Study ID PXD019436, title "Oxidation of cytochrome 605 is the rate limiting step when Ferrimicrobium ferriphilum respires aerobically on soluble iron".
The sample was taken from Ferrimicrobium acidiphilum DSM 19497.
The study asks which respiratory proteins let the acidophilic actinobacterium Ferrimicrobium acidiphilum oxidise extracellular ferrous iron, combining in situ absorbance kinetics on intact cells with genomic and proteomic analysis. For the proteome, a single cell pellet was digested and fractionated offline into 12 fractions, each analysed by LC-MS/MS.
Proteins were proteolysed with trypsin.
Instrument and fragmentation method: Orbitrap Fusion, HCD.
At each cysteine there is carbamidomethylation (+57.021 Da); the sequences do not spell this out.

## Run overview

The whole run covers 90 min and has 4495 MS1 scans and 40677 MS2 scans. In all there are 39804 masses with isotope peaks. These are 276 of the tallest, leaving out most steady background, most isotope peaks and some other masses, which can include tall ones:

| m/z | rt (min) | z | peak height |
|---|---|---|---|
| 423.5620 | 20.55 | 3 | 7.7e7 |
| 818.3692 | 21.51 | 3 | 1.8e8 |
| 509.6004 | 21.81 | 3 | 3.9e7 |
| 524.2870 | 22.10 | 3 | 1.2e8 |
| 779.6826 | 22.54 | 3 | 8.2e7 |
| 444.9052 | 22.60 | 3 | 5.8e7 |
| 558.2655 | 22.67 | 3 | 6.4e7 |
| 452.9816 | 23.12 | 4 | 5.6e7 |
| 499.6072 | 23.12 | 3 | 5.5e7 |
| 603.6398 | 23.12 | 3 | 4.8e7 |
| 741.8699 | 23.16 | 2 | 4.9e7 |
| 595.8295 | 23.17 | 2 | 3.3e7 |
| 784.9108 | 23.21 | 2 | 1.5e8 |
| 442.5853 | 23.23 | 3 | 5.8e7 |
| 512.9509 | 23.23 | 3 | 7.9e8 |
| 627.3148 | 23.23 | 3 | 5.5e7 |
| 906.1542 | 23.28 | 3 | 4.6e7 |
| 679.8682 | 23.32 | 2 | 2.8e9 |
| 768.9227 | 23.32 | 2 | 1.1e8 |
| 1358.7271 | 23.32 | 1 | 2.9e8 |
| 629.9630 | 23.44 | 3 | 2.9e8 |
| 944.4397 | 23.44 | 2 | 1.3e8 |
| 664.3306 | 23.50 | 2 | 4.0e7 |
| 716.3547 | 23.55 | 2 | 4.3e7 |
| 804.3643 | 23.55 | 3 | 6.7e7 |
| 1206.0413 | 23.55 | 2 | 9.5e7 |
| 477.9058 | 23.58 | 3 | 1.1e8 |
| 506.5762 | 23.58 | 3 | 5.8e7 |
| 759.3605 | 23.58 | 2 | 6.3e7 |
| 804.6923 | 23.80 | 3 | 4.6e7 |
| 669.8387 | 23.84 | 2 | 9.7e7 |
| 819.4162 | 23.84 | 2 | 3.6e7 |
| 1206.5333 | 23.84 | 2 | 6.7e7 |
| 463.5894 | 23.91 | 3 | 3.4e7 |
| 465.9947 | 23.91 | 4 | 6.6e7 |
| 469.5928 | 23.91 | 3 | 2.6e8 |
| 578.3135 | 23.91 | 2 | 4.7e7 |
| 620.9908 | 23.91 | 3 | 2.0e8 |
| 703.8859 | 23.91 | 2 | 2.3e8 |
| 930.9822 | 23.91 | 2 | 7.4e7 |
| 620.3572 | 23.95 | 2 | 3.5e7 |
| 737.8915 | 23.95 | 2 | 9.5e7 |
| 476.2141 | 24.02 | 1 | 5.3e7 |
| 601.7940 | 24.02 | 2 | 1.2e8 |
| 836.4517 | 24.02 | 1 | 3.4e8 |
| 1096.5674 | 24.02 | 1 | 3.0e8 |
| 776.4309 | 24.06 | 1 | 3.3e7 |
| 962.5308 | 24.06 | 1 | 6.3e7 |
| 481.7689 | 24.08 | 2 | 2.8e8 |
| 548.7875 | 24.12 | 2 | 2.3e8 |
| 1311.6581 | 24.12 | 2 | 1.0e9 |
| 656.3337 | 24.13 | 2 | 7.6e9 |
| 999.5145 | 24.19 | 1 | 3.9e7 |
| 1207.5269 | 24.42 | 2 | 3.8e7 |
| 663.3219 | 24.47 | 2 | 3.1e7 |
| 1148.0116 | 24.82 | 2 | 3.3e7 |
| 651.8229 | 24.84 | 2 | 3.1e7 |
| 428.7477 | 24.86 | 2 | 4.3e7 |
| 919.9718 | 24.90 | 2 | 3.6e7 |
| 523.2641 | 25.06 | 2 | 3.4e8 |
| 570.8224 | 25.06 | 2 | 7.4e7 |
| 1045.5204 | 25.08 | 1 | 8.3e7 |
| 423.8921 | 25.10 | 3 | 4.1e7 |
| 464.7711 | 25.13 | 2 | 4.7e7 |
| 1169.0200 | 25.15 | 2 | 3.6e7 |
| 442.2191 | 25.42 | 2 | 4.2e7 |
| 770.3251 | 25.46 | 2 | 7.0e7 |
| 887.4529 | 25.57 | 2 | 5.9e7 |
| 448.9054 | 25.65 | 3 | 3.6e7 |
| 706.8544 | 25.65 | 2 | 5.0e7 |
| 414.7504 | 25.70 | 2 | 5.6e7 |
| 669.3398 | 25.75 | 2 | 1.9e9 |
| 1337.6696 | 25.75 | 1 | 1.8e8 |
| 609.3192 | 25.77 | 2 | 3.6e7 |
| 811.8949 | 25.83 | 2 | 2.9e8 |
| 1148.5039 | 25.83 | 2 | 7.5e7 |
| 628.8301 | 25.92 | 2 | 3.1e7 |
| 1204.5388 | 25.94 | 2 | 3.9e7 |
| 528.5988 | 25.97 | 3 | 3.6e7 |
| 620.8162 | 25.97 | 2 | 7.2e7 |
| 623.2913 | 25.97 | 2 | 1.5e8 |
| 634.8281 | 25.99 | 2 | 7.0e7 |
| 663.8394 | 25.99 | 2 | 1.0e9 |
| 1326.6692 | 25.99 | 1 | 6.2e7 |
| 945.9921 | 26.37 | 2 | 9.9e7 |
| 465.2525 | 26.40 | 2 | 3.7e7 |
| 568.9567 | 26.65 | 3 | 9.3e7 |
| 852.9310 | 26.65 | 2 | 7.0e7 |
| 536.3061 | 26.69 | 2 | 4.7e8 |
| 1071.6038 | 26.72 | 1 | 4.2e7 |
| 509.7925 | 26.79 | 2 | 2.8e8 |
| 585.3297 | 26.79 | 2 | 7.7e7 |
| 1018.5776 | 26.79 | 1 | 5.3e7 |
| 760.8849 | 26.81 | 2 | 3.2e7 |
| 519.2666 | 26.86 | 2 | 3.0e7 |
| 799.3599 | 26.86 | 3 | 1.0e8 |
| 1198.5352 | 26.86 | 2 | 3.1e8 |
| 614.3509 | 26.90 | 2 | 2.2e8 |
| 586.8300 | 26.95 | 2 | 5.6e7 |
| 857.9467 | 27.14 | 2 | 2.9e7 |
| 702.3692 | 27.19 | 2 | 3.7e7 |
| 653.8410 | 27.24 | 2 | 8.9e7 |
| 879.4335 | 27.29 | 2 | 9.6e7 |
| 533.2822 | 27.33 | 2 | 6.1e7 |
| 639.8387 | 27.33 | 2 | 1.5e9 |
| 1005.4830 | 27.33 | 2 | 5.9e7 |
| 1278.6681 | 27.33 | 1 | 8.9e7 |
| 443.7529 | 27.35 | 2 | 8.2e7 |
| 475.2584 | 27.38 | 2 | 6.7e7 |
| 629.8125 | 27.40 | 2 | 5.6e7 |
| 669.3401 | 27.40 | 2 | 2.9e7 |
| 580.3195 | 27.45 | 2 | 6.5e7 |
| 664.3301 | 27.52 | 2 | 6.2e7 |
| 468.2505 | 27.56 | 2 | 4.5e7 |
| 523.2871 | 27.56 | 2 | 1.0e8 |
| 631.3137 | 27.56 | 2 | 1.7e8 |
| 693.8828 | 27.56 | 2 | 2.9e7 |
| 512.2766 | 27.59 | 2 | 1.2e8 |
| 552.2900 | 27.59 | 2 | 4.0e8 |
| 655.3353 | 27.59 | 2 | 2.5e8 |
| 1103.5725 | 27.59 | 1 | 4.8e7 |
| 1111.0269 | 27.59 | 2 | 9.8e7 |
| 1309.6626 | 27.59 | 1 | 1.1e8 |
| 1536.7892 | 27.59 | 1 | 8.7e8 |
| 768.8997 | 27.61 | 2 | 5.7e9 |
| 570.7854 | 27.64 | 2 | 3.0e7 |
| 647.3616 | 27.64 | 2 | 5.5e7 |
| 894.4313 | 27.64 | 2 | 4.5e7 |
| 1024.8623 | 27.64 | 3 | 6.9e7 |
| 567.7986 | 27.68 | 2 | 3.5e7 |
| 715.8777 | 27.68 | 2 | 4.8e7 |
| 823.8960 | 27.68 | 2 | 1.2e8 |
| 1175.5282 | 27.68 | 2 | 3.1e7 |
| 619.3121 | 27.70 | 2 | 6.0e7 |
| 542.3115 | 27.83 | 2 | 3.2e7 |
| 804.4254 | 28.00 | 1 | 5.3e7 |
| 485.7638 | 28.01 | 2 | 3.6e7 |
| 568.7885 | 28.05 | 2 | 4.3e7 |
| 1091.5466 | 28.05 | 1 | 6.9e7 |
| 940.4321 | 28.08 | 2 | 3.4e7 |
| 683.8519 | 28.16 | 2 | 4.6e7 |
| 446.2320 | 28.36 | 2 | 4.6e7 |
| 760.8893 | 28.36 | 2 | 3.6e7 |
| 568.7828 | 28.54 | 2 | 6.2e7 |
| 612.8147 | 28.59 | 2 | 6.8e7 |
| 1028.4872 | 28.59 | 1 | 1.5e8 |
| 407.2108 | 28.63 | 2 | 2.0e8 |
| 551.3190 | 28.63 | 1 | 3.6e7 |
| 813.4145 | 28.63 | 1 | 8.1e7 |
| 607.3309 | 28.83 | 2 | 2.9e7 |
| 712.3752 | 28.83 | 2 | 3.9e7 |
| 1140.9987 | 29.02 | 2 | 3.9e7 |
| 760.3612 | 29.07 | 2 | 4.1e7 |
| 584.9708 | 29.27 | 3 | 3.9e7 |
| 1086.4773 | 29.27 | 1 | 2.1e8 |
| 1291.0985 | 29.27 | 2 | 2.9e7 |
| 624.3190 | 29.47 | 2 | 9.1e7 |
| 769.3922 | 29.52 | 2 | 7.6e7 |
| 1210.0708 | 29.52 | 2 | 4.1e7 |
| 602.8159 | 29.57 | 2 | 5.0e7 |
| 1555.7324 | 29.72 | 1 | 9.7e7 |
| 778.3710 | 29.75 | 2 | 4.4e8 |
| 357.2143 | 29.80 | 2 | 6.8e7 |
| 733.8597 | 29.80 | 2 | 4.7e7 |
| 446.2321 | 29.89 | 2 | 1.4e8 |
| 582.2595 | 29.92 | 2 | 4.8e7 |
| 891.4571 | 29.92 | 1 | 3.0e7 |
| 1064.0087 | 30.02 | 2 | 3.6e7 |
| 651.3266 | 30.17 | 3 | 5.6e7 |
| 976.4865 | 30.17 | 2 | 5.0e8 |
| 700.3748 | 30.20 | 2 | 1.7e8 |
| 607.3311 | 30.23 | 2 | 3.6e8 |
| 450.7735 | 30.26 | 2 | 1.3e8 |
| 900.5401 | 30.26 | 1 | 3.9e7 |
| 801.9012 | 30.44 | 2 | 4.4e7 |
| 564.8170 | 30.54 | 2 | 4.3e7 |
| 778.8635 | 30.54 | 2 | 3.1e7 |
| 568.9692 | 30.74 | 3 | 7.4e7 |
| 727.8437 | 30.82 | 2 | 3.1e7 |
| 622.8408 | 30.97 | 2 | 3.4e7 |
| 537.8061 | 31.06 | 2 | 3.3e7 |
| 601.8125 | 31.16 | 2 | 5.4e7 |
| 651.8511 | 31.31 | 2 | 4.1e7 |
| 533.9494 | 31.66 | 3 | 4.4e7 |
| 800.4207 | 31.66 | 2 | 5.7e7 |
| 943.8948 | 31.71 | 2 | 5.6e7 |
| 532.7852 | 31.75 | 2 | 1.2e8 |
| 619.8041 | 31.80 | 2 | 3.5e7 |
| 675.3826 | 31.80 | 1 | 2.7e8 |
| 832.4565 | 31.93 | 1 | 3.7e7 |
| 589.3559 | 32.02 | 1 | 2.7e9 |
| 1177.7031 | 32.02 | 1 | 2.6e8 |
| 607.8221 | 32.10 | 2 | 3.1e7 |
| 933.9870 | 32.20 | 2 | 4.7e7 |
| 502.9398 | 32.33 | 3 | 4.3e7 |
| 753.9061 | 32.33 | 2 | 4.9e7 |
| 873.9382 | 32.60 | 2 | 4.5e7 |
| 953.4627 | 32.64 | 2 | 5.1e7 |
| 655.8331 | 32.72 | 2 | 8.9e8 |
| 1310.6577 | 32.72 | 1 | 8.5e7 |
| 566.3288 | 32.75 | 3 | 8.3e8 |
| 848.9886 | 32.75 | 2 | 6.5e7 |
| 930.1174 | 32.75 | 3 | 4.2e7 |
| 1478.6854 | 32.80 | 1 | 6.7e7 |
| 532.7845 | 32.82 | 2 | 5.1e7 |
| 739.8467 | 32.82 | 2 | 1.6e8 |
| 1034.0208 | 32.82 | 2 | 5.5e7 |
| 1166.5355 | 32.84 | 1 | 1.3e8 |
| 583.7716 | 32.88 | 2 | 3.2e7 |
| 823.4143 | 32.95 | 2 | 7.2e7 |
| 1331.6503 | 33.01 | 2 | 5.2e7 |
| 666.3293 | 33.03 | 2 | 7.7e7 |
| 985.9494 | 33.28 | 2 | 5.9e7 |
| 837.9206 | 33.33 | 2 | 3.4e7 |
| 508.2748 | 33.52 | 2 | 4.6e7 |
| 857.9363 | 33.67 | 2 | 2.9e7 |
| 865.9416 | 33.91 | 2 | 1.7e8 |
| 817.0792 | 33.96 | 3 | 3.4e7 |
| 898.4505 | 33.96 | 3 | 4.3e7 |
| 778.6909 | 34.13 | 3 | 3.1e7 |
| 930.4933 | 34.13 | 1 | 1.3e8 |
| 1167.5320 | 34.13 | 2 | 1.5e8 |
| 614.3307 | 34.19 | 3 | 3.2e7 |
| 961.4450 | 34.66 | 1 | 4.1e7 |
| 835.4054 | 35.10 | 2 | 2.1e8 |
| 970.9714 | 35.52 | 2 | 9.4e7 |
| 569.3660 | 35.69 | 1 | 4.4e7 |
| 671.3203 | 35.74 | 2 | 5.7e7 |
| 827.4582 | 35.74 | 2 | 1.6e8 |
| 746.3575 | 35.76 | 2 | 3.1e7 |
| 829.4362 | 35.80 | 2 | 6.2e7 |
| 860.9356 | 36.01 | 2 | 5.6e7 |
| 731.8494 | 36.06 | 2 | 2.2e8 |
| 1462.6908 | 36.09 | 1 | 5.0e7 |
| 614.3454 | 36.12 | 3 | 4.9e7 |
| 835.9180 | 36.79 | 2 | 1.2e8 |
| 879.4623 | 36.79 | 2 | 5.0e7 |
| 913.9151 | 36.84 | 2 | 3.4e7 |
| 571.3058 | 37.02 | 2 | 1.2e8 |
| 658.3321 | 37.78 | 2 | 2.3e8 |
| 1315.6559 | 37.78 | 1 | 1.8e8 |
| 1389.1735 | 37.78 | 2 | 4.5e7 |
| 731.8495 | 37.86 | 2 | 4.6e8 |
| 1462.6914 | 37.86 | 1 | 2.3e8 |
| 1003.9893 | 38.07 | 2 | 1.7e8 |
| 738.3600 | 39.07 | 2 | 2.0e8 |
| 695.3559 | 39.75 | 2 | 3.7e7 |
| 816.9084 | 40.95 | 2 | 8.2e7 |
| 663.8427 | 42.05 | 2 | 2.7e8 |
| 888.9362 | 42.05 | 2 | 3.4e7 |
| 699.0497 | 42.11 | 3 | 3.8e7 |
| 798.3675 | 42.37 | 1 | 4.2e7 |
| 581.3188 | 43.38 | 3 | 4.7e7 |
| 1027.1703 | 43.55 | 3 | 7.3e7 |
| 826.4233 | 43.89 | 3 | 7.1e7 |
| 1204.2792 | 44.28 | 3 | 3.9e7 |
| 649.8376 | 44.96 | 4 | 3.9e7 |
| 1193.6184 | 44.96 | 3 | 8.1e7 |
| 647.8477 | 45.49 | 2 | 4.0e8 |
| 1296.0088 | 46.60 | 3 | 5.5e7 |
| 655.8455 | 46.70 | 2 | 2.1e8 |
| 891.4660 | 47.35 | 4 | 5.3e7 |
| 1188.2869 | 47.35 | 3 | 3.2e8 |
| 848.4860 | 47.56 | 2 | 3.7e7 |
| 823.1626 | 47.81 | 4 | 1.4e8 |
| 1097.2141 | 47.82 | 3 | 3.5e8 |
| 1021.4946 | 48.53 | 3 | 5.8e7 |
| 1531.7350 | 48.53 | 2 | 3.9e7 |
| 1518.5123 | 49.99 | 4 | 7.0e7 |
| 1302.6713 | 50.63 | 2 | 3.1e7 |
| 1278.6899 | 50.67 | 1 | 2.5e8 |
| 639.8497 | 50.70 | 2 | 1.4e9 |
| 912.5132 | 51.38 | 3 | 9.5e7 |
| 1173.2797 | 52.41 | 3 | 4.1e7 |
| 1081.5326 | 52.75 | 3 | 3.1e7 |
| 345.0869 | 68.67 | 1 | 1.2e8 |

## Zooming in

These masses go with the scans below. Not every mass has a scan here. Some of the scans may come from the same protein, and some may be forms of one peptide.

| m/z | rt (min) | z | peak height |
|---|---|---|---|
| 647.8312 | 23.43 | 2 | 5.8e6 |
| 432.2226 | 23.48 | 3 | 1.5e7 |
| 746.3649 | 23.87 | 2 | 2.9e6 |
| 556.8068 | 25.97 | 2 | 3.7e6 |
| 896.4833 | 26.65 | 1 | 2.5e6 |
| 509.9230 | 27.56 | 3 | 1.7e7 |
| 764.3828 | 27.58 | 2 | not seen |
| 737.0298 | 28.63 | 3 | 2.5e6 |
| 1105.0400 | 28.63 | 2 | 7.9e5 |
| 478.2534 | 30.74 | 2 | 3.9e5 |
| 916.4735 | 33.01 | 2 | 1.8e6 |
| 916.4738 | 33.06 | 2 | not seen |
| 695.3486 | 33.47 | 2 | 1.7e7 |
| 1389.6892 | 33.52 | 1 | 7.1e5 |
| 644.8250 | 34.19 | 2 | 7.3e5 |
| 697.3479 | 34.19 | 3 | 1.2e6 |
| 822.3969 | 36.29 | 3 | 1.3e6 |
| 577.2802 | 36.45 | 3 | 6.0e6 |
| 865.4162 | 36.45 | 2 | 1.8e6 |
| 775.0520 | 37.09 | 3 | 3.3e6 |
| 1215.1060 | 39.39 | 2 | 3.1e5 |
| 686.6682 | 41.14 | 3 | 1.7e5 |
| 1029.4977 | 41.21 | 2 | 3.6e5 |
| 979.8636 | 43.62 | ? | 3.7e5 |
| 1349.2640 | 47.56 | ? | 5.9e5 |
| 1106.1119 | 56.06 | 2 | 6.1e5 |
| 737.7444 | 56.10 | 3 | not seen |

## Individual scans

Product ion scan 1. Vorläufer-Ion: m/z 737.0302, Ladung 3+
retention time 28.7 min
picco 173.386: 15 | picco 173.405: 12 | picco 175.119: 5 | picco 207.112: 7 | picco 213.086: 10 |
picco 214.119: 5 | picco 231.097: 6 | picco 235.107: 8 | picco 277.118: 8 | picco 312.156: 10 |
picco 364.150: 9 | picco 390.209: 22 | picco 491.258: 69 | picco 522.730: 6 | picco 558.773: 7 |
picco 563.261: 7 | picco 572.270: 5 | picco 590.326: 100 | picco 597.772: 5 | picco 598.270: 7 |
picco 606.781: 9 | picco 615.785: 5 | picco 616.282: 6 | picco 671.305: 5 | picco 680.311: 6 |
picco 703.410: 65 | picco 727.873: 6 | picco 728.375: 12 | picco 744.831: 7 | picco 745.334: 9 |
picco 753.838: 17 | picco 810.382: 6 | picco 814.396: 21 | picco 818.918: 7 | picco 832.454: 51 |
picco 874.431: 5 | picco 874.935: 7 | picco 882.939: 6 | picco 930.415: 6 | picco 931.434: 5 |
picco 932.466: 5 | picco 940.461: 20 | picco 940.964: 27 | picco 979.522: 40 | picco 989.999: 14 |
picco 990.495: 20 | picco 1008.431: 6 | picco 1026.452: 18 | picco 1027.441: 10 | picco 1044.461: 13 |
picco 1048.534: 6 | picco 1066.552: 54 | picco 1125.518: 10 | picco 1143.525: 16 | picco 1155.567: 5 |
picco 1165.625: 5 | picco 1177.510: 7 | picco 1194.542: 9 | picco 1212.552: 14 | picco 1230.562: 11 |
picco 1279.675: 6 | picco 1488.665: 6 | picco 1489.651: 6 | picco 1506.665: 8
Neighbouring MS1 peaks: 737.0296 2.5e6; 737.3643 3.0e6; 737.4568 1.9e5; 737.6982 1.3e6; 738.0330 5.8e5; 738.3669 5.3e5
Explained peaks:
175.119 → y1 +R
390.209 → y3 +SQ
491.258 → y4 +T
590.326 → y5 +V
703.410 → y6 +I
832.454 → y7 +E
979.522 → y8 +F
1066.552 → y9 +S
1165.625 → y10 +V
1279.675 → y11 +N
818.918 → y14^2 +NDK
882.939 → y15^2 +Q
940.461 → y16^2 +D
989.999 → y17^2 +V
231.097 → b2 +ET
930.415 → b8
1044.461 → b9 +N
522.730 → b9^2
1143.525 → b10 +V
572.270 → b10^2
1230.562 → b11 +S
615.785 → b11^2
1506.665 → b13 +FE
753.838 → b13^2
810.382 → b14^2 +I
1048.534 → y9-H2O
874.431 → y15-NH3^2
213.086 → b2-H2O
312.156 → b3-H2O
1026.452 → b9-H2O
1027.441 → b9-NH3
1125.518 → b10-H2O
563.261 → b10-H2O^2
1212.552 → b11-H2O
606.781 → b11-H2O^2
680.311 → b12-H2O^2
1488.665 → b13-H2O
1489.651 → b13-NH3
744.831 → b13-H2O^2
745.334 → b13-NH3^2
207.112 → SF-CO internal
214.119 → NV internal
235.107 → SF internal
277.118 → FE internal
364.150 → SFE internal
616.282 → b11^2 iso1
874.935 → y15-NH3^2 iso1
940.964 → y16^2 iso1
990.495 → y17^2 iso1
Possible sequences:
* ETVDQNDKNVSFEIVTSQR [confident]
Protein: Uncharacterized protein (FEAC_19770, A0A0D8FVH6)

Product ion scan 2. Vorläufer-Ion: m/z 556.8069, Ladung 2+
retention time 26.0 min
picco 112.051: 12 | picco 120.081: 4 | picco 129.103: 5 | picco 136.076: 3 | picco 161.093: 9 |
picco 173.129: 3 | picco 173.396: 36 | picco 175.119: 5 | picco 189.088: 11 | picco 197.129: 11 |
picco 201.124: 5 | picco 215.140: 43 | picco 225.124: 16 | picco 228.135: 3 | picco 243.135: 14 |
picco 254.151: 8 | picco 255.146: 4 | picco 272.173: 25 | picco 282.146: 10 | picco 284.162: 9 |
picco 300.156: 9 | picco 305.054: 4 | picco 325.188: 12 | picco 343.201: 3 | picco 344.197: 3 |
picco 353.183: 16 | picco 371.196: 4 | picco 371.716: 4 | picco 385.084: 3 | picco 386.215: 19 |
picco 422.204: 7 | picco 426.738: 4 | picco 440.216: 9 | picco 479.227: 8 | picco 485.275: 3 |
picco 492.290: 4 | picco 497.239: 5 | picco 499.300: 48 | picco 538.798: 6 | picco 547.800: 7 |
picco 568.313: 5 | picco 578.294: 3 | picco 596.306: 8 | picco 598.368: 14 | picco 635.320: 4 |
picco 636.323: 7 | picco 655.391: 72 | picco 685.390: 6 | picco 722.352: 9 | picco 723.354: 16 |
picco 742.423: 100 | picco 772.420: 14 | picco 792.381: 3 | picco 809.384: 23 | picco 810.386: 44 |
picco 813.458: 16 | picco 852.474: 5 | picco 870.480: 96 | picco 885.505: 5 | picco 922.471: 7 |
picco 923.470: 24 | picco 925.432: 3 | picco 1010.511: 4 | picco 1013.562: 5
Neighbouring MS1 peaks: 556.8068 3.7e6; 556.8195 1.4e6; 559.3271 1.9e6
Explained peaks:
175.119 → y1 +R
272.173 → y2 +P
386.215 → y3 +N
499.300 → y4 +L
598.368 → y5 +V
655.391 → y6 +G
742.423 → y7 +S
371.716 → y7^2
813.458 → y8 +A
870.480 → y9 +G
492.290 → y10^2 +L
243.135 → b2 +EL
300.156 → b3 +G
371.196 → b4 +A
255.146 → y2-NH3
852.474 → y9-H2O
426.738 → y9-H2O^2
225.124 → b2-H2O
282.146 → b3-H2O
353.183 → b4-H2O
440.216 → b5-H2O
497.239 → b6-H2O
596.306 → b7-H2O
215.140 → a2
343.201 → a4
547.800 → precursor-H2O^2
228.135 → LN internal
325.188 → LNP internal
Possible sequences:
* ELGASGVLNPR [confident]
Protein: Uncharacterized protein (FEAC_19770, A0A0D8FVH6)

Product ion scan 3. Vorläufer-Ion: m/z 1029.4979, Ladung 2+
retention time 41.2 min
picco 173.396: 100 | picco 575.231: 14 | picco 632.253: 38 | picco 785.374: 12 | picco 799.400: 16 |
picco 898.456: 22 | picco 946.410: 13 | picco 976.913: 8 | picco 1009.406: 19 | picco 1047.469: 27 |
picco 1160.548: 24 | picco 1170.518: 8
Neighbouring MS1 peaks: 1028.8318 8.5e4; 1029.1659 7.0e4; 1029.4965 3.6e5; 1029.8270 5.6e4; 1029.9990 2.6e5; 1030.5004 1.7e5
Explained peaks:
575.231 → y5
632.253 → y6 +G
946.410 → y10
1047.469 → y11 +T
1160.548 → y12 +I
898.456 → b9
Possible sequences:
* LALEDADAVITSGGLGPTQDD [fairly confident]
Protein: CinA-like protein (cinA, A0A0D8FVT7)

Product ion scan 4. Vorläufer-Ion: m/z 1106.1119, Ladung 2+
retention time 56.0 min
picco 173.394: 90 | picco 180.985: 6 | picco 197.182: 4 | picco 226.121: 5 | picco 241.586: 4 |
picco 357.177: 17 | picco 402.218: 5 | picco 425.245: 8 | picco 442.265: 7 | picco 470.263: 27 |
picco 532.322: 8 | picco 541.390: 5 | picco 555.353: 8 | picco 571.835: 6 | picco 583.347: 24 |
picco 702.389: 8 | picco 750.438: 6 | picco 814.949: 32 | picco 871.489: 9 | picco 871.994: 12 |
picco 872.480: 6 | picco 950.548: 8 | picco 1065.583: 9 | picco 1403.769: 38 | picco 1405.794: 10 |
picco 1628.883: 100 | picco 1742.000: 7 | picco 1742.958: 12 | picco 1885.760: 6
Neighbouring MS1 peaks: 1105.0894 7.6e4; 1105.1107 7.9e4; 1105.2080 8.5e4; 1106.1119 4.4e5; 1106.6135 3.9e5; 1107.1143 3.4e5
Explained peaks:
532.322 → y4
750.438 → y6 +FA
950.548 → y8 +TV
1065.583 → y9 +D
1403.769 → y12 +PLQ
702.389 → y12^2
1628.883 → y14 +PQ
814.949 → y14^2
871.489 → y15^2 +L
357.177 → b4
470.263 → b5 +L
583.347 → b6 +L
442.265 → a5
555.353 → a6
226.121 → PQ internal
871.994 → y15^2 iso1
Possible sequences:
* DLGALLPQPLQDTVFAPLFR [fairly confident]
Protein: Protoporphyrinogen oxidase (FEAC_01850, A0A0D8FY47)

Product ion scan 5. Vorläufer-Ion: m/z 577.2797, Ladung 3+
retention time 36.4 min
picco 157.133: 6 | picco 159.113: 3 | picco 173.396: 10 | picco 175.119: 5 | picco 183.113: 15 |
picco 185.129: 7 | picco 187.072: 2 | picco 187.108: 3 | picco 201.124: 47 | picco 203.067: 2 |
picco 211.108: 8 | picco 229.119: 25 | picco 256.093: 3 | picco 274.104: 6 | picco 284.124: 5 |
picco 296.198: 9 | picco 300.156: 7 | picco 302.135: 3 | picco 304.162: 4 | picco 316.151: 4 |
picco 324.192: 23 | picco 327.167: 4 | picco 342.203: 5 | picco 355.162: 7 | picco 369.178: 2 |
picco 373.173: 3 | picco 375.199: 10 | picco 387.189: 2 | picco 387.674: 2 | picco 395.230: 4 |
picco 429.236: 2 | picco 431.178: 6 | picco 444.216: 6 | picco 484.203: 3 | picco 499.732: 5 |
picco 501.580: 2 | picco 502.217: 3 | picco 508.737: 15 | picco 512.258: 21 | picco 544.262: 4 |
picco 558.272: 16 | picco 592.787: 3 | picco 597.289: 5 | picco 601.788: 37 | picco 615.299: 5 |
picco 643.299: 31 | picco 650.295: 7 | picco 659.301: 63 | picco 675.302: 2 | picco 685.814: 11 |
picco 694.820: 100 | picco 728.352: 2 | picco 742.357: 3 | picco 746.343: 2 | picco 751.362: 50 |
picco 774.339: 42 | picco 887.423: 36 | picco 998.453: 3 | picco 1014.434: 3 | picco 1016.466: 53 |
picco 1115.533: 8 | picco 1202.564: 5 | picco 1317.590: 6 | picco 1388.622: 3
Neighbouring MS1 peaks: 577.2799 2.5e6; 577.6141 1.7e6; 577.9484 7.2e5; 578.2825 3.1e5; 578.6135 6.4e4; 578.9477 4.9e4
Explained peaks:
175.119 → y1 +R
304.162 → y2 +E
375.199 → y3 +A
512.258 → y4 +H
643.299 → y5 +M
774.339 → y6 +M
387.674 → y6^2
887.423 → y7 +L
444.216 → y7^2
1016.466 → y8 +E
508.737 → y8^2
1115.533 → y9 +V
558.272 → y9^2
1202.564 → y10 +S
601.788 → y10^2
1317.590 → y11 +D
659.301 → y11^2
1388.622 → y12 +A
694.820 → y12^2
751.362 → y13^2 +I
229.119 → b2 +EV
342.203 → b3 +I
615.299 → b6 +ADS
998.453 → y8-H2O
499.732 → y8-H2O^2
592.787 → y10-H2O^2
650.295 → y11-H2O^2
685.814 → y12-H2O^2
742.357 → y13-H2O^2
211.108 → b2-H2O
324.192 → b3-H2O
395.230 → b4-H2O
597.289 → b6-H2O
201.124 → a2
157.133 → IA-CO internal
159.113 → SV-CO internal
185.129 → IA internal
187.072 → AD internal
187.108 → SV internal
203.067 → DS internal
256.093 → ADS-H2O internal
274.104 → ADS internal
284.124 → DSV-H2O internal
300.156 → IAD internal
302.135 → DSV internal
316.151 → SVE internal
373.173 → ADSV internal
387.189 → IADS internal
429.236 → SVEL internal
431.178 → DSVE internal
Possible sequences:
* EVIADSVELMMHAER [confident]
Protein: Dihydroxy-acid dehydratase (ilvD, A0A0D8FWM1)

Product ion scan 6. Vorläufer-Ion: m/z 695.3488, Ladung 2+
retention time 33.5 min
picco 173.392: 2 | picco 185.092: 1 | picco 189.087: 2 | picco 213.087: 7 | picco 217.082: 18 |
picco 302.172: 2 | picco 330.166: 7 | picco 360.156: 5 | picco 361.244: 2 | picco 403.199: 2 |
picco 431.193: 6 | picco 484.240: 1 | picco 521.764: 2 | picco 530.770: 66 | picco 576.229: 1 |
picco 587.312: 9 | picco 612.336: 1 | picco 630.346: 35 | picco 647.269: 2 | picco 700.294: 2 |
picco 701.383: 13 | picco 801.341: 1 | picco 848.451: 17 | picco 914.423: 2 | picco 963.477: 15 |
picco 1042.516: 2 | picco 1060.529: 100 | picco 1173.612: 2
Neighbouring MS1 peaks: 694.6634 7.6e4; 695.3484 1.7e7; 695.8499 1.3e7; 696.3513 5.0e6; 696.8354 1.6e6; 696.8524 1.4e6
Explained peaks:
361.244 → y3 +TLK
630.346 → y6 +PGD
701.383 → y7 +A
848.451 → y8 +F
963.477 → y9 +D
1060.529 → y10 +P
530.770 → y10^2
1173.612 → y11 +I
587.312 → y11^2
217.082 → b2 +TD
330.166 → b3 +I
914.423 → b9
612.336 → y6-H2O
1042.516 → y10-H2O
521.764 → y10-H2O^2
189.087 → a2
302.172 → a3
185.092 → PD-CO internal
213.087 → PD internal
360.156 → PDF internal
431.193 → PDFA internal
484.240 → PGDTL internal
Possible sequences:
* TDIPDFAPGDTLK [confident]
Protein: Large ribosomal subunit protein bL19 (rplS, A0A0D8FVM7)

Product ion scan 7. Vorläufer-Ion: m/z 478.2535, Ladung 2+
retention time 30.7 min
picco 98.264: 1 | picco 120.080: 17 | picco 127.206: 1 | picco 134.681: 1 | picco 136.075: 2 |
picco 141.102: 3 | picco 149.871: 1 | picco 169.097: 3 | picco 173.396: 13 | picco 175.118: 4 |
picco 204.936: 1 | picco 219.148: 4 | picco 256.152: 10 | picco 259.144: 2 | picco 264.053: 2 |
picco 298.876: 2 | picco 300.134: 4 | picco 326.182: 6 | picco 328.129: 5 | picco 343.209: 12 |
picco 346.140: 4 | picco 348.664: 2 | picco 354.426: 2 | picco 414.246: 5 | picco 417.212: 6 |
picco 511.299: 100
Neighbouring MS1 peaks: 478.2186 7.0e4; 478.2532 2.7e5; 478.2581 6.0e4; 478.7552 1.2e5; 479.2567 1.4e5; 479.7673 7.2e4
Explained peaks:
175.118 → y1 +R
343.209 → y3 +PA
414.246 → y4 +A
511.299 → y5 +P
256.152 → y5^2
346.140 → b3 +(-17.03)-QSF
326.182 → y3-NH3
328.129 → b3-H2O
141.102 → PA-CO internal
169.097 → PA internal
120.080 → immonium F
Possible sequences:
* (-17.03)-QSFVPAPAR [confident]
Protein: Dihydroxy-acid dehydratase (ilvD, A0A0D8FWM1)

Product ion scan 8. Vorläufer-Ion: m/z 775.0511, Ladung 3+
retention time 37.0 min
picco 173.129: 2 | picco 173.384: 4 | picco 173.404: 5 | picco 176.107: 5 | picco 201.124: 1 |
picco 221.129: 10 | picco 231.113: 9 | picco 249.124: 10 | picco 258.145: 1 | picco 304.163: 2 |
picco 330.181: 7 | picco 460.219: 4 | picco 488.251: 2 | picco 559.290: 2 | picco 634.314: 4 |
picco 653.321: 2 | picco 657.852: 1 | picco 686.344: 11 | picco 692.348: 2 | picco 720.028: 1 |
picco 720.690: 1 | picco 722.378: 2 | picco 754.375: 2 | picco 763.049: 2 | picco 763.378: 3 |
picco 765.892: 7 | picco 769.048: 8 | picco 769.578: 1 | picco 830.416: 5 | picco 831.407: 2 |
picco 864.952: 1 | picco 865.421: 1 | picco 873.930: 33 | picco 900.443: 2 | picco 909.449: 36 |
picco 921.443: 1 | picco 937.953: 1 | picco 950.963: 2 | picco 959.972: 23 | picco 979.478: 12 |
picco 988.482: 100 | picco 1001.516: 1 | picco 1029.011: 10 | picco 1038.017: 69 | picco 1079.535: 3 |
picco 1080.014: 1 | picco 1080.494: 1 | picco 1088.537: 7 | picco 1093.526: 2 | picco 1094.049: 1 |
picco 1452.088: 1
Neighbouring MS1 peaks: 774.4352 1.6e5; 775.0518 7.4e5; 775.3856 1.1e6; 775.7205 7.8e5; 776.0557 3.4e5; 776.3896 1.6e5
Explained peaks:
304.163 → y2 +ER
657.852 → y11^2
722.378 → y12^2 +E
765.892 → y13^2 +S
830.416 → y14^2 +E
873.930 → y15^2 +S
909.449 → y16^2 +A
959.972 → y17^2 +T
988.482 → y18^2 +G
1038.017 → y19^2 +V
692.348 → y19^3
1088.537 → y20^2 +T
249.124 → b2 +FT
1080.494 → b11
865.421 → y15-NH3^2
900.443 → y16-H2O^2
950.963 → y17-H2O^2
979.478 → y18-H2O^2
1029.011 → y19-H2O^2
1079.535 → y20-H2O^2
231.113 → b2-H2O
330.181 → b3-H2O
488.251 → b5-H2O
559.290 → b6-H2O
221.129 → a2
769.048 → precursor-H2O^3
173.129 → TV-CO internal
201.124 → TV internal
258.145 → TVG internal
Possible sequences:
* FTVGTASESEALELLGREEER [confident]
Protein: CinA-like protein (cinA, A0A0D8FVT7)

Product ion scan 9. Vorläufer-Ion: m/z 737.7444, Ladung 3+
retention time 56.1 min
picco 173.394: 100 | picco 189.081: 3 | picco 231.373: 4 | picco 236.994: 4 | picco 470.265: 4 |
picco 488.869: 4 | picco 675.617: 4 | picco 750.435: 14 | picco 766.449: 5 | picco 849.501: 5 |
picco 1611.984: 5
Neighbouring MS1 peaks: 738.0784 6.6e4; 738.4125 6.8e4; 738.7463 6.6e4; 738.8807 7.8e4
Explained peaks:
750.435 → y6
849.501 → y7 +V
470.265 → b5
Possible sequences:
* DLGALLPQPLQDTVFAPLFR [tentative]
Protein: Protoporphyrinogen oxidase (FEAC_01850, A0A0D8FY47), if the peptide is right

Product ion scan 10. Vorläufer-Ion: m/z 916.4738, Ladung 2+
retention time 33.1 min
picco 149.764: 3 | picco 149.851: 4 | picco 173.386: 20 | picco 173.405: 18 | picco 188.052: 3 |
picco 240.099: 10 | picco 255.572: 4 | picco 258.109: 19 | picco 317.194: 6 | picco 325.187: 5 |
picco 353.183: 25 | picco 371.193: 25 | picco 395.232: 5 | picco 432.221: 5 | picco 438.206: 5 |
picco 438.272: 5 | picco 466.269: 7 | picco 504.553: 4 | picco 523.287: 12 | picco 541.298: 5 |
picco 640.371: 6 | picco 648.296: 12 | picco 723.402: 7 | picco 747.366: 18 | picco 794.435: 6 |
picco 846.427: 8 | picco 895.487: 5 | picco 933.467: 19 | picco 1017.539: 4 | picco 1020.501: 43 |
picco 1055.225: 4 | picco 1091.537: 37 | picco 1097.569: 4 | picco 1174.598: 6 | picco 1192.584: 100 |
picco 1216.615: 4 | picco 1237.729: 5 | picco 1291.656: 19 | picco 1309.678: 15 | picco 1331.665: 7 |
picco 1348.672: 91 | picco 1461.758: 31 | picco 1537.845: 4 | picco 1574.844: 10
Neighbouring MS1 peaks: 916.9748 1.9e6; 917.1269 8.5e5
Explained peaks:
317.194 → y3 +AAR
432.221 → y4 +D
648.296 → y6 +SE
747.366 → y7 +V
846.427 → y8 +V
933.467 → y9 +S
1020.501 → y10 +S
1091.537 → y11 +A
1192.584 → y12 +T
1291.656 → y13 +V
1348.672 → y14 +G
1461.758 → y15 +L
1574.844 → y16 +L
258.109 → b2 +EQ
371.193 → b3 +L
541.298 → b5 +LG
640.371 → b6 +V
240.099 → b2-H2O
353.183 → b3-H2O
466.269 → b4-H2O
523.287 → b5-H2O
723.402 → b7-H2O
Possible sequences:
* EQLLGVTASSVVSEDAAR [confident]
Protein: CinA-like protein (cinA, A0A0D8FVT7)

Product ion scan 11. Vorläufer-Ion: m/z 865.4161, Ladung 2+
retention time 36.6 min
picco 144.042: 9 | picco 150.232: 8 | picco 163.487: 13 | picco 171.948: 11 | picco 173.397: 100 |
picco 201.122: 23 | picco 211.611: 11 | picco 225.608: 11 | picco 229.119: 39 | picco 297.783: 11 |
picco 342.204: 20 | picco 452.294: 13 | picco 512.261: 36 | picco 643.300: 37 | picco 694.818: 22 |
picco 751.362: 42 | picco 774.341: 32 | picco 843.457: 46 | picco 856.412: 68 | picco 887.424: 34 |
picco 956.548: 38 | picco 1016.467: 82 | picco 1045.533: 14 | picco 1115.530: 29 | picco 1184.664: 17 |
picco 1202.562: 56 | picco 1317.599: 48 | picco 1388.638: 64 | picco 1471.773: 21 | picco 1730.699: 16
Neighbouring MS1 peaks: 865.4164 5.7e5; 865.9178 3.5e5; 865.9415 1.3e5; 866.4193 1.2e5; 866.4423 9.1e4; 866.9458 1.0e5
The same neutral mass as scan 5, at another charge and at about the same time. Recurring here: that scan's y7, y8, y9, y10, y11, y12, y12^2 and y13^2.
Explained peaks:
512.261 → y4
643.300 → y5 +M
774.341 → y6 +M
887.424 → y7 +L
1016.467 → y8 +E
1115.530 → y9 +V
1202.562 → y10 +S
1317.599 → y11 +D
1388.638 → y12 +A
694.818 → y12^2
751.362 → y13^2 +I
229.119 → b2 +EV
342.204 → b3 +I
201.122 → a2
856.412 → precursor-H2O^2
Possible sequences:
* EVIADSVELMMHAER [confident]
Protein: Dihydroxy-acid dehydratase (ilvD, A0A0D8FWM1)

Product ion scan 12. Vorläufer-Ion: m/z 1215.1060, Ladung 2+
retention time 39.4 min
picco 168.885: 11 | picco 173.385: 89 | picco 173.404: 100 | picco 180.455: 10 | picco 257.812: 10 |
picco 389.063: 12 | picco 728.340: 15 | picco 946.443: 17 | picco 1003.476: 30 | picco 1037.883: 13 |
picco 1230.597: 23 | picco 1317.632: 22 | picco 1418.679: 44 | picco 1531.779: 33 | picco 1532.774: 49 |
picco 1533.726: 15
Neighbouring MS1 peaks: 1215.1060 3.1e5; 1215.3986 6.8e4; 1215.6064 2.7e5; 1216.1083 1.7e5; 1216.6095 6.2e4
Compared with scan 3, the neutral mass is about 371.22 Da heavier. Shifted by that mass: that scan's y5 to 946.443 (y8 here), y6 to 1003.476 (y9 here), y10 to 1317.632 (y13 here), y11 to 1418.679 (y14 here), y12 to 1531.779 (y15 here).
Explained peaks:
946.443 → y8
1003.476 → y9 +G
1230.597 → y12 +GGL
1317.632 → y13 +S
1418.679 → y14 +T
1531.779 → y15 +I
728.340 → b7
1532.774 → y15 iso1
Possible sequences:
* LALEDADAVITSGGLGPTQ(+0.98)DDITR [leaning]
Protein: CinA-like protein (cinA, A0A0D8FVT7), if the peptide is right

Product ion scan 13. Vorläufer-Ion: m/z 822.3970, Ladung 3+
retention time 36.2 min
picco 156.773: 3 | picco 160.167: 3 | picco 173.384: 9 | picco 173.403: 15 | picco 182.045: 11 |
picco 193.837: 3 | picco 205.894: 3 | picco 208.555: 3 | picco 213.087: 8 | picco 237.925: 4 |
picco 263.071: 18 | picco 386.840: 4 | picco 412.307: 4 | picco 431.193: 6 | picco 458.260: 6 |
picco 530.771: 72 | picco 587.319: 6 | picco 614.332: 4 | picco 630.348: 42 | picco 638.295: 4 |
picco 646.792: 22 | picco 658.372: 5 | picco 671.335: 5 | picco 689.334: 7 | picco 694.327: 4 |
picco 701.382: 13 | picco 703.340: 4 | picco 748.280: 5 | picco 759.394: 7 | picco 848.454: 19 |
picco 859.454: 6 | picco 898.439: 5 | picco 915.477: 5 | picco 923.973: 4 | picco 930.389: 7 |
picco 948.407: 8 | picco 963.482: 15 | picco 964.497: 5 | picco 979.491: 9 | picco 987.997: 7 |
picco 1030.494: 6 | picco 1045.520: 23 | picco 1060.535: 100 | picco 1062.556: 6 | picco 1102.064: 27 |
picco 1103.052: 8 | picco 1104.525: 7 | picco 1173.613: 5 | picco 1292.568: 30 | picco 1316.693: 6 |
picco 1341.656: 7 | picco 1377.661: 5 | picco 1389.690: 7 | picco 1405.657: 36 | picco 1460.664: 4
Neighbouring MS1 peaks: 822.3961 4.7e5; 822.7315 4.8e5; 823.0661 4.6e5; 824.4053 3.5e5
Compared with scan 6, the neutral mass is about 1075.49 Da heavier. The peaks in common include scan 6's y6, y7, y8, y9, y10, y10^2, y11 and y11^2. Shifted by that mass: scan 6's b2 to 1292.568 (b11 here), b3 to 1405.657 (b12 here).
Explained peaks:
630.348 → y6
701.382 → y7 +A
848.454 → y8 +F
963.482 → y9 +D
1060.535 → y10 +P
530.771 → y10^2
1173.613 → y11 +I
587.319 → y11^2
1389.690 → y13 +TD
759.394 → y14^2 +K
859.454 → y16^2 +SL
923.973 → y17^2 +E
987.997 → y18^2 +Q
1045.520 → y19^2 +D
1102.064 → y20^2 +L
263.071 → b2 +DM(+15.99)
748.280 → b6
948.407 → b8 +SL
1292.568 → b11 +KTD
646.792 → b11^2
1405.657 → b12 +I
703.340 → b12^2
458.260 → y4-H2O
915.477 → y17-NH3^2
979.491 → y18-NH3^2
930.389 → b8-H2O
1341.656 → b12-CH4SO
694.327 → b12-H2O^2
1377.661 → a12
213.087 → PD internal
431.193 → PDFA internal
Possible sequences:
* DM(+15.99)LDQESLKTDIPDFAPGDTLK [confident]
Protein: Large ribosomal subunit protein bL19 (rplS, A0A0D8FVM7)

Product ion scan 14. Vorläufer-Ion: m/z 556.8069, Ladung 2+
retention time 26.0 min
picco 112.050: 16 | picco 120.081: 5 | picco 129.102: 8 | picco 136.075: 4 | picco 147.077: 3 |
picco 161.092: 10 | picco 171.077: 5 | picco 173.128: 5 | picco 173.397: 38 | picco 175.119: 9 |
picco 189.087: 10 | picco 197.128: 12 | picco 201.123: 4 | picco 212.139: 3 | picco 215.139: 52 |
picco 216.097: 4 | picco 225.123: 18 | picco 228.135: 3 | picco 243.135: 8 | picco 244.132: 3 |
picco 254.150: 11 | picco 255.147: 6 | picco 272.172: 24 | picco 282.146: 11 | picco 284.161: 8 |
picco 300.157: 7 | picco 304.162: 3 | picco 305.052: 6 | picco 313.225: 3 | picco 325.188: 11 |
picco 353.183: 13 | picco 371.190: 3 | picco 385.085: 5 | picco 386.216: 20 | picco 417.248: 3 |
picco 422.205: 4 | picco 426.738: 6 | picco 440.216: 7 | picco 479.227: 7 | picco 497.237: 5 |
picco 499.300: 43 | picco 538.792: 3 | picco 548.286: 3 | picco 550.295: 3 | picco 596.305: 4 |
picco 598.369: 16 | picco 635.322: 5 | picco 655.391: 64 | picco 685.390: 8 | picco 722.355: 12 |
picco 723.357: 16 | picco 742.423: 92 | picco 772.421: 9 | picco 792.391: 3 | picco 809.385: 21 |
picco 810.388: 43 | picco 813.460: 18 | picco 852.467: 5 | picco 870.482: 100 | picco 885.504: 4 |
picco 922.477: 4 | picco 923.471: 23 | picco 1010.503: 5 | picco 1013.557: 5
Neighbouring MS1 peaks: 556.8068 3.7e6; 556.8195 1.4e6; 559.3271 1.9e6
The same precursor as scan 2 and at about the same time. Shared peaks include scan 2's y2, y3, y4, y5, y6, y7, y8 and y9.
Explained peaks:
175.119 → y1 +R
272.172 → y2 +P
386.216 → y3 +N
499.300 → y4 +L
598.369 → y5 +V
655.391 → y6 +G
742.423 → y7 +S
813.460 → y8 +A
870.482 → y9 +G
243.135 → b2 +EL
300.157 → b3 +G
371.190 → b4 +A
255.147 → y2-NH3
852.467 → y9-H2O
426.738 → y9-H2O^2
225.123 → b2-H2O
282.146 → b3-H2O
353.183 → b4-H2O
440.216 → b5-H2O
497.237 → b6-H2O
596.305 → b7-H2O
215.139 → a2
216.097 → GAS internal
228.135 → LN internal
244.132 → SGV internal
325.188 → LNP internal
Possible sequences:
* ELGASGVLNPR [confident]
Protein: Uncharacterized protein (FEAC_19770, A0A0D8FVH6)

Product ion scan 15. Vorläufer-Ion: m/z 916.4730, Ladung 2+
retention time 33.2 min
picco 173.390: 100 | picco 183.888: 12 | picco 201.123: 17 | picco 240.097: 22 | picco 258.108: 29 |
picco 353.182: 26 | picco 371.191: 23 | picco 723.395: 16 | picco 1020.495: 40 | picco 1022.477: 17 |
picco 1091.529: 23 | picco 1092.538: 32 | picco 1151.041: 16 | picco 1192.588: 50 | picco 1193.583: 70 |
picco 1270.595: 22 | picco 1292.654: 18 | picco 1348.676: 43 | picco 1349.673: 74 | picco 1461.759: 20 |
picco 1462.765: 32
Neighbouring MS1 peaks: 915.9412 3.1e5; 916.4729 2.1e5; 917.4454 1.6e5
The same precursor as scan 10 and at about the same time. The peaks in common include scan 10's b2, b3, y10, y11, y12, y14 and y15.
Explained peaks:
1020.495 → y10
1091.529 → y11 +A
1192.588 → y12 +T
1348.676 → y14 +GV
1461.759 → y15 +L
258.108 → b2 +EQ
371.191 → b3 +L
240.097 → b2-H2O
353.182 → b3-H2O
723.395 → b7-H2O
201.123 → VT internal
1193.583 → y12 iso1
1462.765 → y15 iso1
Possible sequences:
* EQLLGVTASSVVSEDAAR [fairly confident]
Protein: CinA-like protein (cinA, A0A0D8FVT7)

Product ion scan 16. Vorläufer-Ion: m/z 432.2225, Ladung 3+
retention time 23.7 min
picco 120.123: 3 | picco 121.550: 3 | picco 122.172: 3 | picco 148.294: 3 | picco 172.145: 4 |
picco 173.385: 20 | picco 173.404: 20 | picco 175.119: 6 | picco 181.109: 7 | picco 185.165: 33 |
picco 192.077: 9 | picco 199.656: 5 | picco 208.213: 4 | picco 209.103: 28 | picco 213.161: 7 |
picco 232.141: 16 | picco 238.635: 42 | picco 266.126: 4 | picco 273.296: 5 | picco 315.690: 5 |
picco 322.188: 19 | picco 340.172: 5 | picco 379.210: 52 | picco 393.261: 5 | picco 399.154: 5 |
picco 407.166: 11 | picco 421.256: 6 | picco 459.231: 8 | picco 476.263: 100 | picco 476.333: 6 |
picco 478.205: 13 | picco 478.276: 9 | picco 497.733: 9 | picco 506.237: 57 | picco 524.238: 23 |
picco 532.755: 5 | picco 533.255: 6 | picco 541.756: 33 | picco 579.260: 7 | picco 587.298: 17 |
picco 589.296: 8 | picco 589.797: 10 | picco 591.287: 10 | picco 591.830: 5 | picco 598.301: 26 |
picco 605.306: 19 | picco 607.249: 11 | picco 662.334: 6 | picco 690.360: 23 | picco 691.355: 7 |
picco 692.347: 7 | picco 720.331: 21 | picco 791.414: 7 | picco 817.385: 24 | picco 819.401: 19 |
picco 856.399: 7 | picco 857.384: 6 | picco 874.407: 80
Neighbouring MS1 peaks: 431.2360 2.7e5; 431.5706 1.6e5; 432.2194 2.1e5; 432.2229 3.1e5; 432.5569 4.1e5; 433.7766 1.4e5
Explained peaks:
175.119 → y1 +R
232.141 → y2 +G
379.210 → y3 +F
476.263 → y4 +P
238.635 → y4^2
605.306 → y5 +E
720.331 → y6 +D
817.385 → y7 +P
874.407 → y8 +G
506.237 → y9^2 +H
541.756 → y10^2 +A
598.301 → y11^2 +L
213.161 → b2 +VL
421.256 → b4 +AH
478.276 → b5 +G
690.360 → b7 +PD
819.401 → b8 +E
587.298 → y5-H2O
856.399 → y8-H2O
857.384 → y8-NH3
532.755 → y10-H2O^2
589.296 → y11-H2O^2
185.165 → a2
393.261 → a4
181.109 → AH-CO internal
209.103 → AH internal
266.126 → AHG internal
322.188 → LAH internal
399.154 → GPDE internal
407.166 → HGPD internal
533.255 → y10-H2O^2 iso1
589.797 → y11-H2O^2 iso1
Possible sequences:
* VLAHGPDEPFGR [confident]
Protein: DinB superfamily protein (FEAC_23520, A0A0D8FRG7)

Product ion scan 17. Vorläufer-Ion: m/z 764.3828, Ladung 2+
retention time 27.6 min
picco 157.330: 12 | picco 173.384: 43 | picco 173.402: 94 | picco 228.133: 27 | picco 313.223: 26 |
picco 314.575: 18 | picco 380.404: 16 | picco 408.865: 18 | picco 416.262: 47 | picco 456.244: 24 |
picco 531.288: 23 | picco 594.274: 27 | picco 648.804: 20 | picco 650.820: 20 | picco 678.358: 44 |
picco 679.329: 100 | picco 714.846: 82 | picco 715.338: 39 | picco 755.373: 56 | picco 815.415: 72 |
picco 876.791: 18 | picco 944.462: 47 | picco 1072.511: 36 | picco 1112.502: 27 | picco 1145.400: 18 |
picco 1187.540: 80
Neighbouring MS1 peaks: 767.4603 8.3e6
Explained peaks:
416.262 → y4
531.288 → y5 +D
678.358 → y6 +F
815.415 → y7 +H
944.462 → y8 +E
1072.511 → y9 +Q
1187.540 → y10 +D
594.274 → y10^2
650.820 → y11^2 +L
679.329 → y12^2 +G
714.846 → y13^2 +A
228.133 → b3 +VAG
456.244 → b5 +LD
1112.502 → b10
755.373 → precursor-H2O^2
Possible sequences:
* VAGLDQEHFDGIAR [confident]
Protein: Dihydroxy-acid dehydratase (ilvD, A0A0D8FWM1)

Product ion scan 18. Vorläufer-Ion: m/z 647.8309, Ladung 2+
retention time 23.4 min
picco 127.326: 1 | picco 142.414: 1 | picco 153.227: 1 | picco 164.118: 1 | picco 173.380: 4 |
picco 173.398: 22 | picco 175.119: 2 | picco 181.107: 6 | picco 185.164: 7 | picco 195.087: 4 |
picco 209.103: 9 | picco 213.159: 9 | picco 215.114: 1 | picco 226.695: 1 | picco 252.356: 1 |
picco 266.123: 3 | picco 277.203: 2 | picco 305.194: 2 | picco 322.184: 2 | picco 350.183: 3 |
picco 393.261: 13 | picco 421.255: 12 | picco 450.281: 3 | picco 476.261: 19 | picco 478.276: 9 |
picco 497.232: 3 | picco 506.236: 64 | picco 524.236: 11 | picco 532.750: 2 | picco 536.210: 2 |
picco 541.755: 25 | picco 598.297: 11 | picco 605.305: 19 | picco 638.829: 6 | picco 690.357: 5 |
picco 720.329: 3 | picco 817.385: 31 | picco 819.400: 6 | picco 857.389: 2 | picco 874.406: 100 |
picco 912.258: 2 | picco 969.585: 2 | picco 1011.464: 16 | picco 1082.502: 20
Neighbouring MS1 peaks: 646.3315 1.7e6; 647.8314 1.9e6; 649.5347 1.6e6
The same neutral mass as scan 16, at another charge and at about the same time. Recurring here: that scan's y4, y5, y6, y7, y8, y9^2, y10^2 and y11^2.
Explained peaks:
175.119 → y1 +R
476.261 → y4 +PFG
605.305 → y5 +E
720.329 → y6 +D
817.385 → y7 +P
874.406 → y8 +G
1011.464 → y9 +H
506.236 → y9^2
1082.502 → y10 +A
541.755 → y10^2
598.297 → y11^2 +L
213.159 → b2 +VL
421.255 → b4 +AH
478.276 → b5 +G
690.357 → b7 +PD
819.400 → b8 +E
215.114 → y2-NH3
497.232 → y9-H2O^2
532.750 → y10-H2O^2
185.164 → a2
393.261 → a4
450.281 → a5
638.829 → precursor-H2O^2
181.107 → AH-CO internal
195.087 → HG internal
209.103 → AH internal
266.123 → AHG internal
Possible sequences:
* VLAHGPDEPFGR [confident]
Protein: DinB superfamily protein (FEAC_23520, A0A0D8FRG7)

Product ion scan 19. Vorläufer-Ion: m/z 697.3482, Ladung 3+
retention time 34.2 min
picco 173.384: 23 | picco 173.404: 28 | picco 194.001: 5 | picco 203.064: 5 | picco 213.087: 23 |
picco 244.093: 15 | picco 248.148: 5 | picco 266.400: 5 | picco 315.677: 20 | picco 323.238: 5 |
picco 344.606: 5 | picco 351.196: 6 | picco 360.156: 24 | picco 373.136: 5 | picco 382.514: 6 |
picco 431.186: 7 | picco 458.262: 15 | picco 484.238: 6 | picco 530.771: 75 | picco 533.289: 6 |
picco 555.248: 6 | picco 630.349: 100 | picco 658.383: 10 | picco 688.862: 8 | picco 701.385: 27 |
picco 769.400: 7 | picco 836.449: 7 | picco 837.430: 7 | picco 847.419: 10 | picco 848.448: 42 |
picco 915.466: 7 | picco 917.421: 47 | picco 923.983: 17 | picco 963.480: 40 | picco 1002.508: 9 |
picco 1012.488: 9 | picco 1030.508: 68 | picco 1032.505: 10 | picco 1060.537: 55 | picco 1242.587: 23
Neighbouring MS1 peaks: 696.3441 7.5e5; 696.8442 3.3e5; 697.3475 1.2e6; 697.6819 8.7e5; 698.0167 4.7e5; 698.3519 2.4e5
Compared with scan 6, this peptide measures about 700.34 Da heavier. Shared peaks include scan 6's y6, y7, y8, y9, y10 and y10^2. Moved by the same mass: that scan's b2 to 917.421 (b8 here), b3 to 1030.508 (b9 here).
Explained peaks:
533.289 → y5
630.349 → y6 +P
315.677 → y6^2
701.385 → y7 +A
351.196 → y7^2
848.448 → y8 +F
963.480 → y9 +D
1060.537 → y10 +P
530.771 → y10^2
923.983 → y17^2
244.093 → b2 +DQ
373.136 → b3 +E
917.421 → b8
1030.508 → b9 +I
1242.587 → b11 +PD
458.262 → y4-H2O
915.466 → y17-NH3^2
555.248 → b5-H2O
1012.488 → b9-H2O
1002.508 → a9
213.087 → PD internal
360.156 → PDF internal
484.238 → PGDTL internal
Possible sequences:
* DQESLKTDIPDFAPGDTLK [confident]
Protein: Large ribosomal subunit protein bL19 (rplS, A0A0D8FVM7)

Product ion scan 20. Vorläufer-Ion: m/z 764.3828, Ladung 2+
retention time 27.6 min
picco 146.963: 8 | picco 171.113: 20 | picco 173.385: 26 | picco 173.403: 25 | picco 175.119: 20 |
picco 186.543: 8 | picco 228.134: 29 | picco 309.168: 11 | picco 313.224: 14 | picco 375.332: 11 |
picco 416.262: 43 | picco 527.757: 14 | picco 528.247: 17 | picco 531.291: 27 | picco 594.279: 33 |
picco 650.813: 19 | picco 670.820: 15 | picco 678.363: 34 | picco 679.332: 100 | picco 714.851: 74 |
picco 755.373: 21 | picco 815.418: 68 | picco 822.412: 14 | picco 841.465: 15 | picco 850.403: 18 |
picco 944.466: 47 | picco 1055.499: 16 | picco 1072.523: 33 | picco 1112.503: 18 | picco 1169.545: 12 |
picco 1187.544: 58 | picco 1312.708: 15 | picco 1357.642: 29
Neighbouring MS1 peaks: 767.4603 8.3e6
The same precursor as scan 17 and at about the same time. Shared peaks include scan 17's y7, y8, y9, y10, y10^2, y11^2, y12^2 and y13^2.
Explained peaks:
175.119 → y1 +R
416.262 → y4 +GIA
531.291 → y5 +D
678.363 → y6 +F
815.418 → y7 +H
944.466 → y8 +E
1072.523 → y9 +Q
1187.544 → y10 +D
594.279 → y10^2
650.813 → y11^2 +L
1357.642 → y12 +G
679.332 → y12^2
714.851 → y13^2 +A
171.113 → b2 +VA
228.134 → b3 +G
850.403 → b8
1112.503 → b10 +FD
1169.545 → b11 +G
1055.499 → y9-NH3
527.757 → y9-H2O^2
528.247 → y9-NH3^2
670.820 → y12-NH3^2
822.412 → a8
755.373 → precursor-H2O^2
Possible sequences:
* VAGLDQEHFDGIAR [confident]
Protein: Dihydroxy-acid dehydratase (ilvD, A0A0D8FWM1)

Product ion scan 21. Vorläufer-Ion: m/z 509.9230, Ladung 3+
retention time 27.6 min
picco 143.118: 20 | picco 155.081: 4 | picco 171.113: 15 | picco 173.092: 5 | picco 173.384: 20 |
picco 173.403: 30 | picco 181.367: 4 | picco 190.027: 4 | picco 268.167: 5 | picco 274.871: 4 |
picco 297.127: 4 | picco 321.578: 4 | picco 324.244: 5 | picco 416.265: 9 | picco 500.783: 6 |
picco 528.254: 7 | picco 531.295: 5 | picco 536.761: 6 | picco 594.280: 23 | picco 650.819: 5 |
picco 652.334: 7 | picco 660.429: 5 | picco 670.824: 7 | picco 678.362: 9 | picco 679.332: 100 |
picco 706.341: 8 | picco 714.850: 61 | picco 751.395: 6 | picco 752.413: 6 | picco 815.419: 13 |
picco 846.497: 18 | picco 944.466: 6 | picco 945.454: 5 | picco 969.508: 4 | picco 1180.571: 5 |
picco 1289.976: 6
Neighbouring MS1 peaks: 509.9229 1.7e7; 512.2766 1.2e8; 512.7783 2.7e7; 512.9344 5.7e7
Same neutral mass as scan 17, at another charge and at about the same time. Shared peaks include scan 17's y5, y6, y7, y8, y10^2, y11^2, y12^2 and y13^2.
Explained peaks:
416.265 → y4
531.295 → y5 +D
678.362 → y6 +F
815.419 → y7 +H
944.466 → y8 +E
536.761 → y9^2 +Q
594.280 → y10^2 +D
650.819 → y11^2 +L
679.332 → y12^2 +G
714.850 → y13^2 +A
171.113 → b2 +VA
528.254 → y9-NH3^2
670.824 → y12-NH3^2
706.341 → y13-NH3^2
143.118 → a2
Possible sequences:
* VAGLDQEHFDGIAR [confident]
Protein: Dihydroxy-acid dehydratase (ilvD, A0A0D8FWM1)

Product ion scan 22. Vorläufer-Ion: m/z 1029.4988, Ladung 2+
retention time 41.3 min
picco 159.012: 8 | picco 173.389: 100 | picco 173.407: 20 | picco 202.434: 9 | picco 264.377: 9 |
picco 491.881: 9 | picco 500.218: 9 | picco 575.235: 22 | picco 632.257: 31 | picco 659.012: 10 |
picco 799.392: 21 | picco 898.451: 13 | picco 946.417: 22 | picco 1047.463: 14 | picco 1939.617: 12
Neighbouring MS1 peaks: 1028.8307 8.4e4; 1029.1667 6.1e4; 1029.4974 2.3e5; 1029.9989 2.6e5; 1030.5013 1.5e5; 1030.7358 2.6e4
Same precursor as scan 3 and at about the same time. The peaks in common include that scan's b9, y5, y6, y10 and y11.
Explained peaks:
575.235 → y5
632.257 → y6 +G
946.417 → y10
1047.463 → y11 +T
799.392 → b8
898.451 → b9 +V
Possible sequences:
* LALEDADAVITSGGLGPTQDD [fairly confident]
Protein: CinA-like protein (cinA, A0A0D8FVT7)

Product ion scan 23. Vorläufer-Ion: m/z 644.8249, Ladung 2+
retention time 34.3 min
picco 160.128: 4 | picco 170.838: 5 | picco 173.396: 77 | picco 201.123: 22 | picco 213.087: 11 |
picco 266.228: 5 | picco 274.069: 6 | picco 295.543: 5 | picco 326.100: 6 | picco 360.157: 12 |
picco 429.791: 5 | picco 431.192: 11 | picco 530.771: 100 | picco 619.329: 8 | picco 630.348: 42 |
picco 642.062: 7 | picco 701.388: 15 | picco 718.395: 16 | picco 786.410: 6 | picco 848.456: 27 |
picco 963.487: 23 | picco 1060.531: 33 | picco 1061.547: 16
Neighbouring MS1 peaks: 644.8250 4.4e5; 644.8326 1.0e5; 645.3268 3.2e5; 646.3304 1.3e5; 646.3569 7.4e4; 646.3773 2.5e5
Relative to scan 6, the neutral mass is about 101.05 Da lighter. Recurring here: that scan's y6, y7, y8, y9, y10 and y10^2.
Explained peaks:
630.348 → y6
701.388 → y7 +A
848.456 → y8 +F
963.487 → y9 +D
1060.531 → y10 +P
530.771 → y10^2
201.123 → a2
213.087 → PD internal
360.157 → PDF internal
431.192 → PDFA internal
Possible sequences:
* DIPDFAPGDTLK [fairly confident]
Protein: Large ribosomal subunit protein bL19 (rplS, A0A0D8FVM7)

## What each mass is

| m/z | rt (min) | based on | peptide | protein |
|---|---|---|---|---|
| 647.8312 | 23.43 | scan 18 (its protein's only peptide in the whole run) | VLAHGPDEPFGR | DinB superfamily protein (A0A0D8FRG7) (rests on one peptide) |
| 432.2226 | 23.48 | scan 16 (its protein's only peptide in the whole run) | VLAHGPDEPFGR | DinB superfamily protein (A0A0D8FRG7) (rests on one peptide) |
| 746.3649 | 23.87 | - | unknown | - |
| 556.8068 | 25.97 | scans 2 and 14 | ELGASGVLNPR | Uncharacterized protein (A0A0D8FVH6) |
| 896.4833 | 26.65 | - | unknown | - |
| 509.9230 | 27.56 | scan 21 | VAGLDQEHFDGIAR | ilvD |
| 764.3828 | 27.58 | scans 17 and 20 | VAGLDQEHFDGIAR | ilvD |
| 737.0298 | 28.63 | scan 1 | ETVDQNDKNVSFEIVTSQR | Uncharacterized protein (A0A0D8FVH6) |
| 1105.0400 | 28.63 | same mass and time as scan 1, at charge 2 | ETVDQNDKNVSFEIVTSQR | Uncharacterized protein (A0A0D8FVH6) |
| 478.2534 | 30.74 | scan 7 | (-17.03)-QSFVPAPAR | ilvD |
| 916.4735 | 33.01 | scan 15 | EQLLGVTASSVVSEDAAR | cinA |
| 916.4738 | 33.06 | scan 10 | EQLLGVTASSVVSEDAAR | cinA |
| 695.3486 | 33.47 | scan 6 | TDIPDFAPGDTLK | rplS |
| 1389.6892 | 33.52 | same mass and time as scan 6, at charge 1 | TDIPDFAPGDTLK | rplS |
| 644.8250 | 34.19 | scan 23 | DIPDFAPGDTLK | rplS |
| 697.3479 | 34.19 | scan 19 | DQESLKTDIPDFAPGDTLK | rplS |
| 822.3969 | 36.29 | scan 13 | DM(+15.99)LDQESLKTDIPDFAPGDTLK | rplS |
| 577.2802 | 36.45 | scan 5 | EVIADSVELMMHAER | ilvD |
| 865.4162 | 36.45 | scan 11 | EVIADSVELMMHAER | ilvD |
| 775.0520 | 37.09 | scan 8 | FTVGTASESEALELLGREEER | cinA |
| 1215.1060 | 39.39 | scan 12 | LALEDADAVITSGGLGPTQ(+0.98)DDITR (uncertain) | cinA, if the peptide is right |
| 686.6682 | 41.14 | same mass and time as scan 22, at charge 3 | LALEDADAVITSGGLGPTQDD | cinA |
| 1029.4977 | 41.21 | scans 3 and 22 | LALEDADAVITSGGLGPTQDD | cinA |
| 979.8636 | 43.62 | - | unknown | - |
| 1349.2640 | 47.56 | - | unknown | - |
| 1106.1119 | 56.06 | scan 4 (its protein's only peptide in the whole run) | DLGALLPQPLQDTVFAPLFR | Protoporphyrinogen oxidase (A0A0D8FY47) (rests on one peptide) |
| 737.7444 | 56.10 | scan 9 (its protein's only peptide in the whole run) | DLGALLPQPLQDTVFAPLFR (uncertain) | Protoporphyrinogen oxidase (A0A0D8FY47), if the peptide is right (rests on one peptide) |

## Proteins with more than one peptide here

- Scans 1, 2 and 14: 2 peptides of Uncharacterized protein (FEAC_19770, A0A0D8FVH6). These scans cover residues 21-31 and 70-88 of its 304 residues.
- Scans 3, 8, 10, 15 and 22: 3 peptides of CinA-like protein (cinA, A0A0D8FVT7). These scans cover residues 51-71, 221-241 and 311-328 of its 413 residues. Scan 12 may belong here too.
- Scans 5, 7, 11, 17, 20 and 21: 3 peptides of Dihydroxy-acid dehydratase (ilvD, A0A0D8FWM1). These scans cover residues 103-117, 399-412 and 529-537 of its 561 residues.
- Scans 6, 13, 19 and 23: 4 peptides of Large ribosomal subunit protein bL19 (rplS, A0A0D8FVM7). These scans cover residues 5-26 of its 113 residues.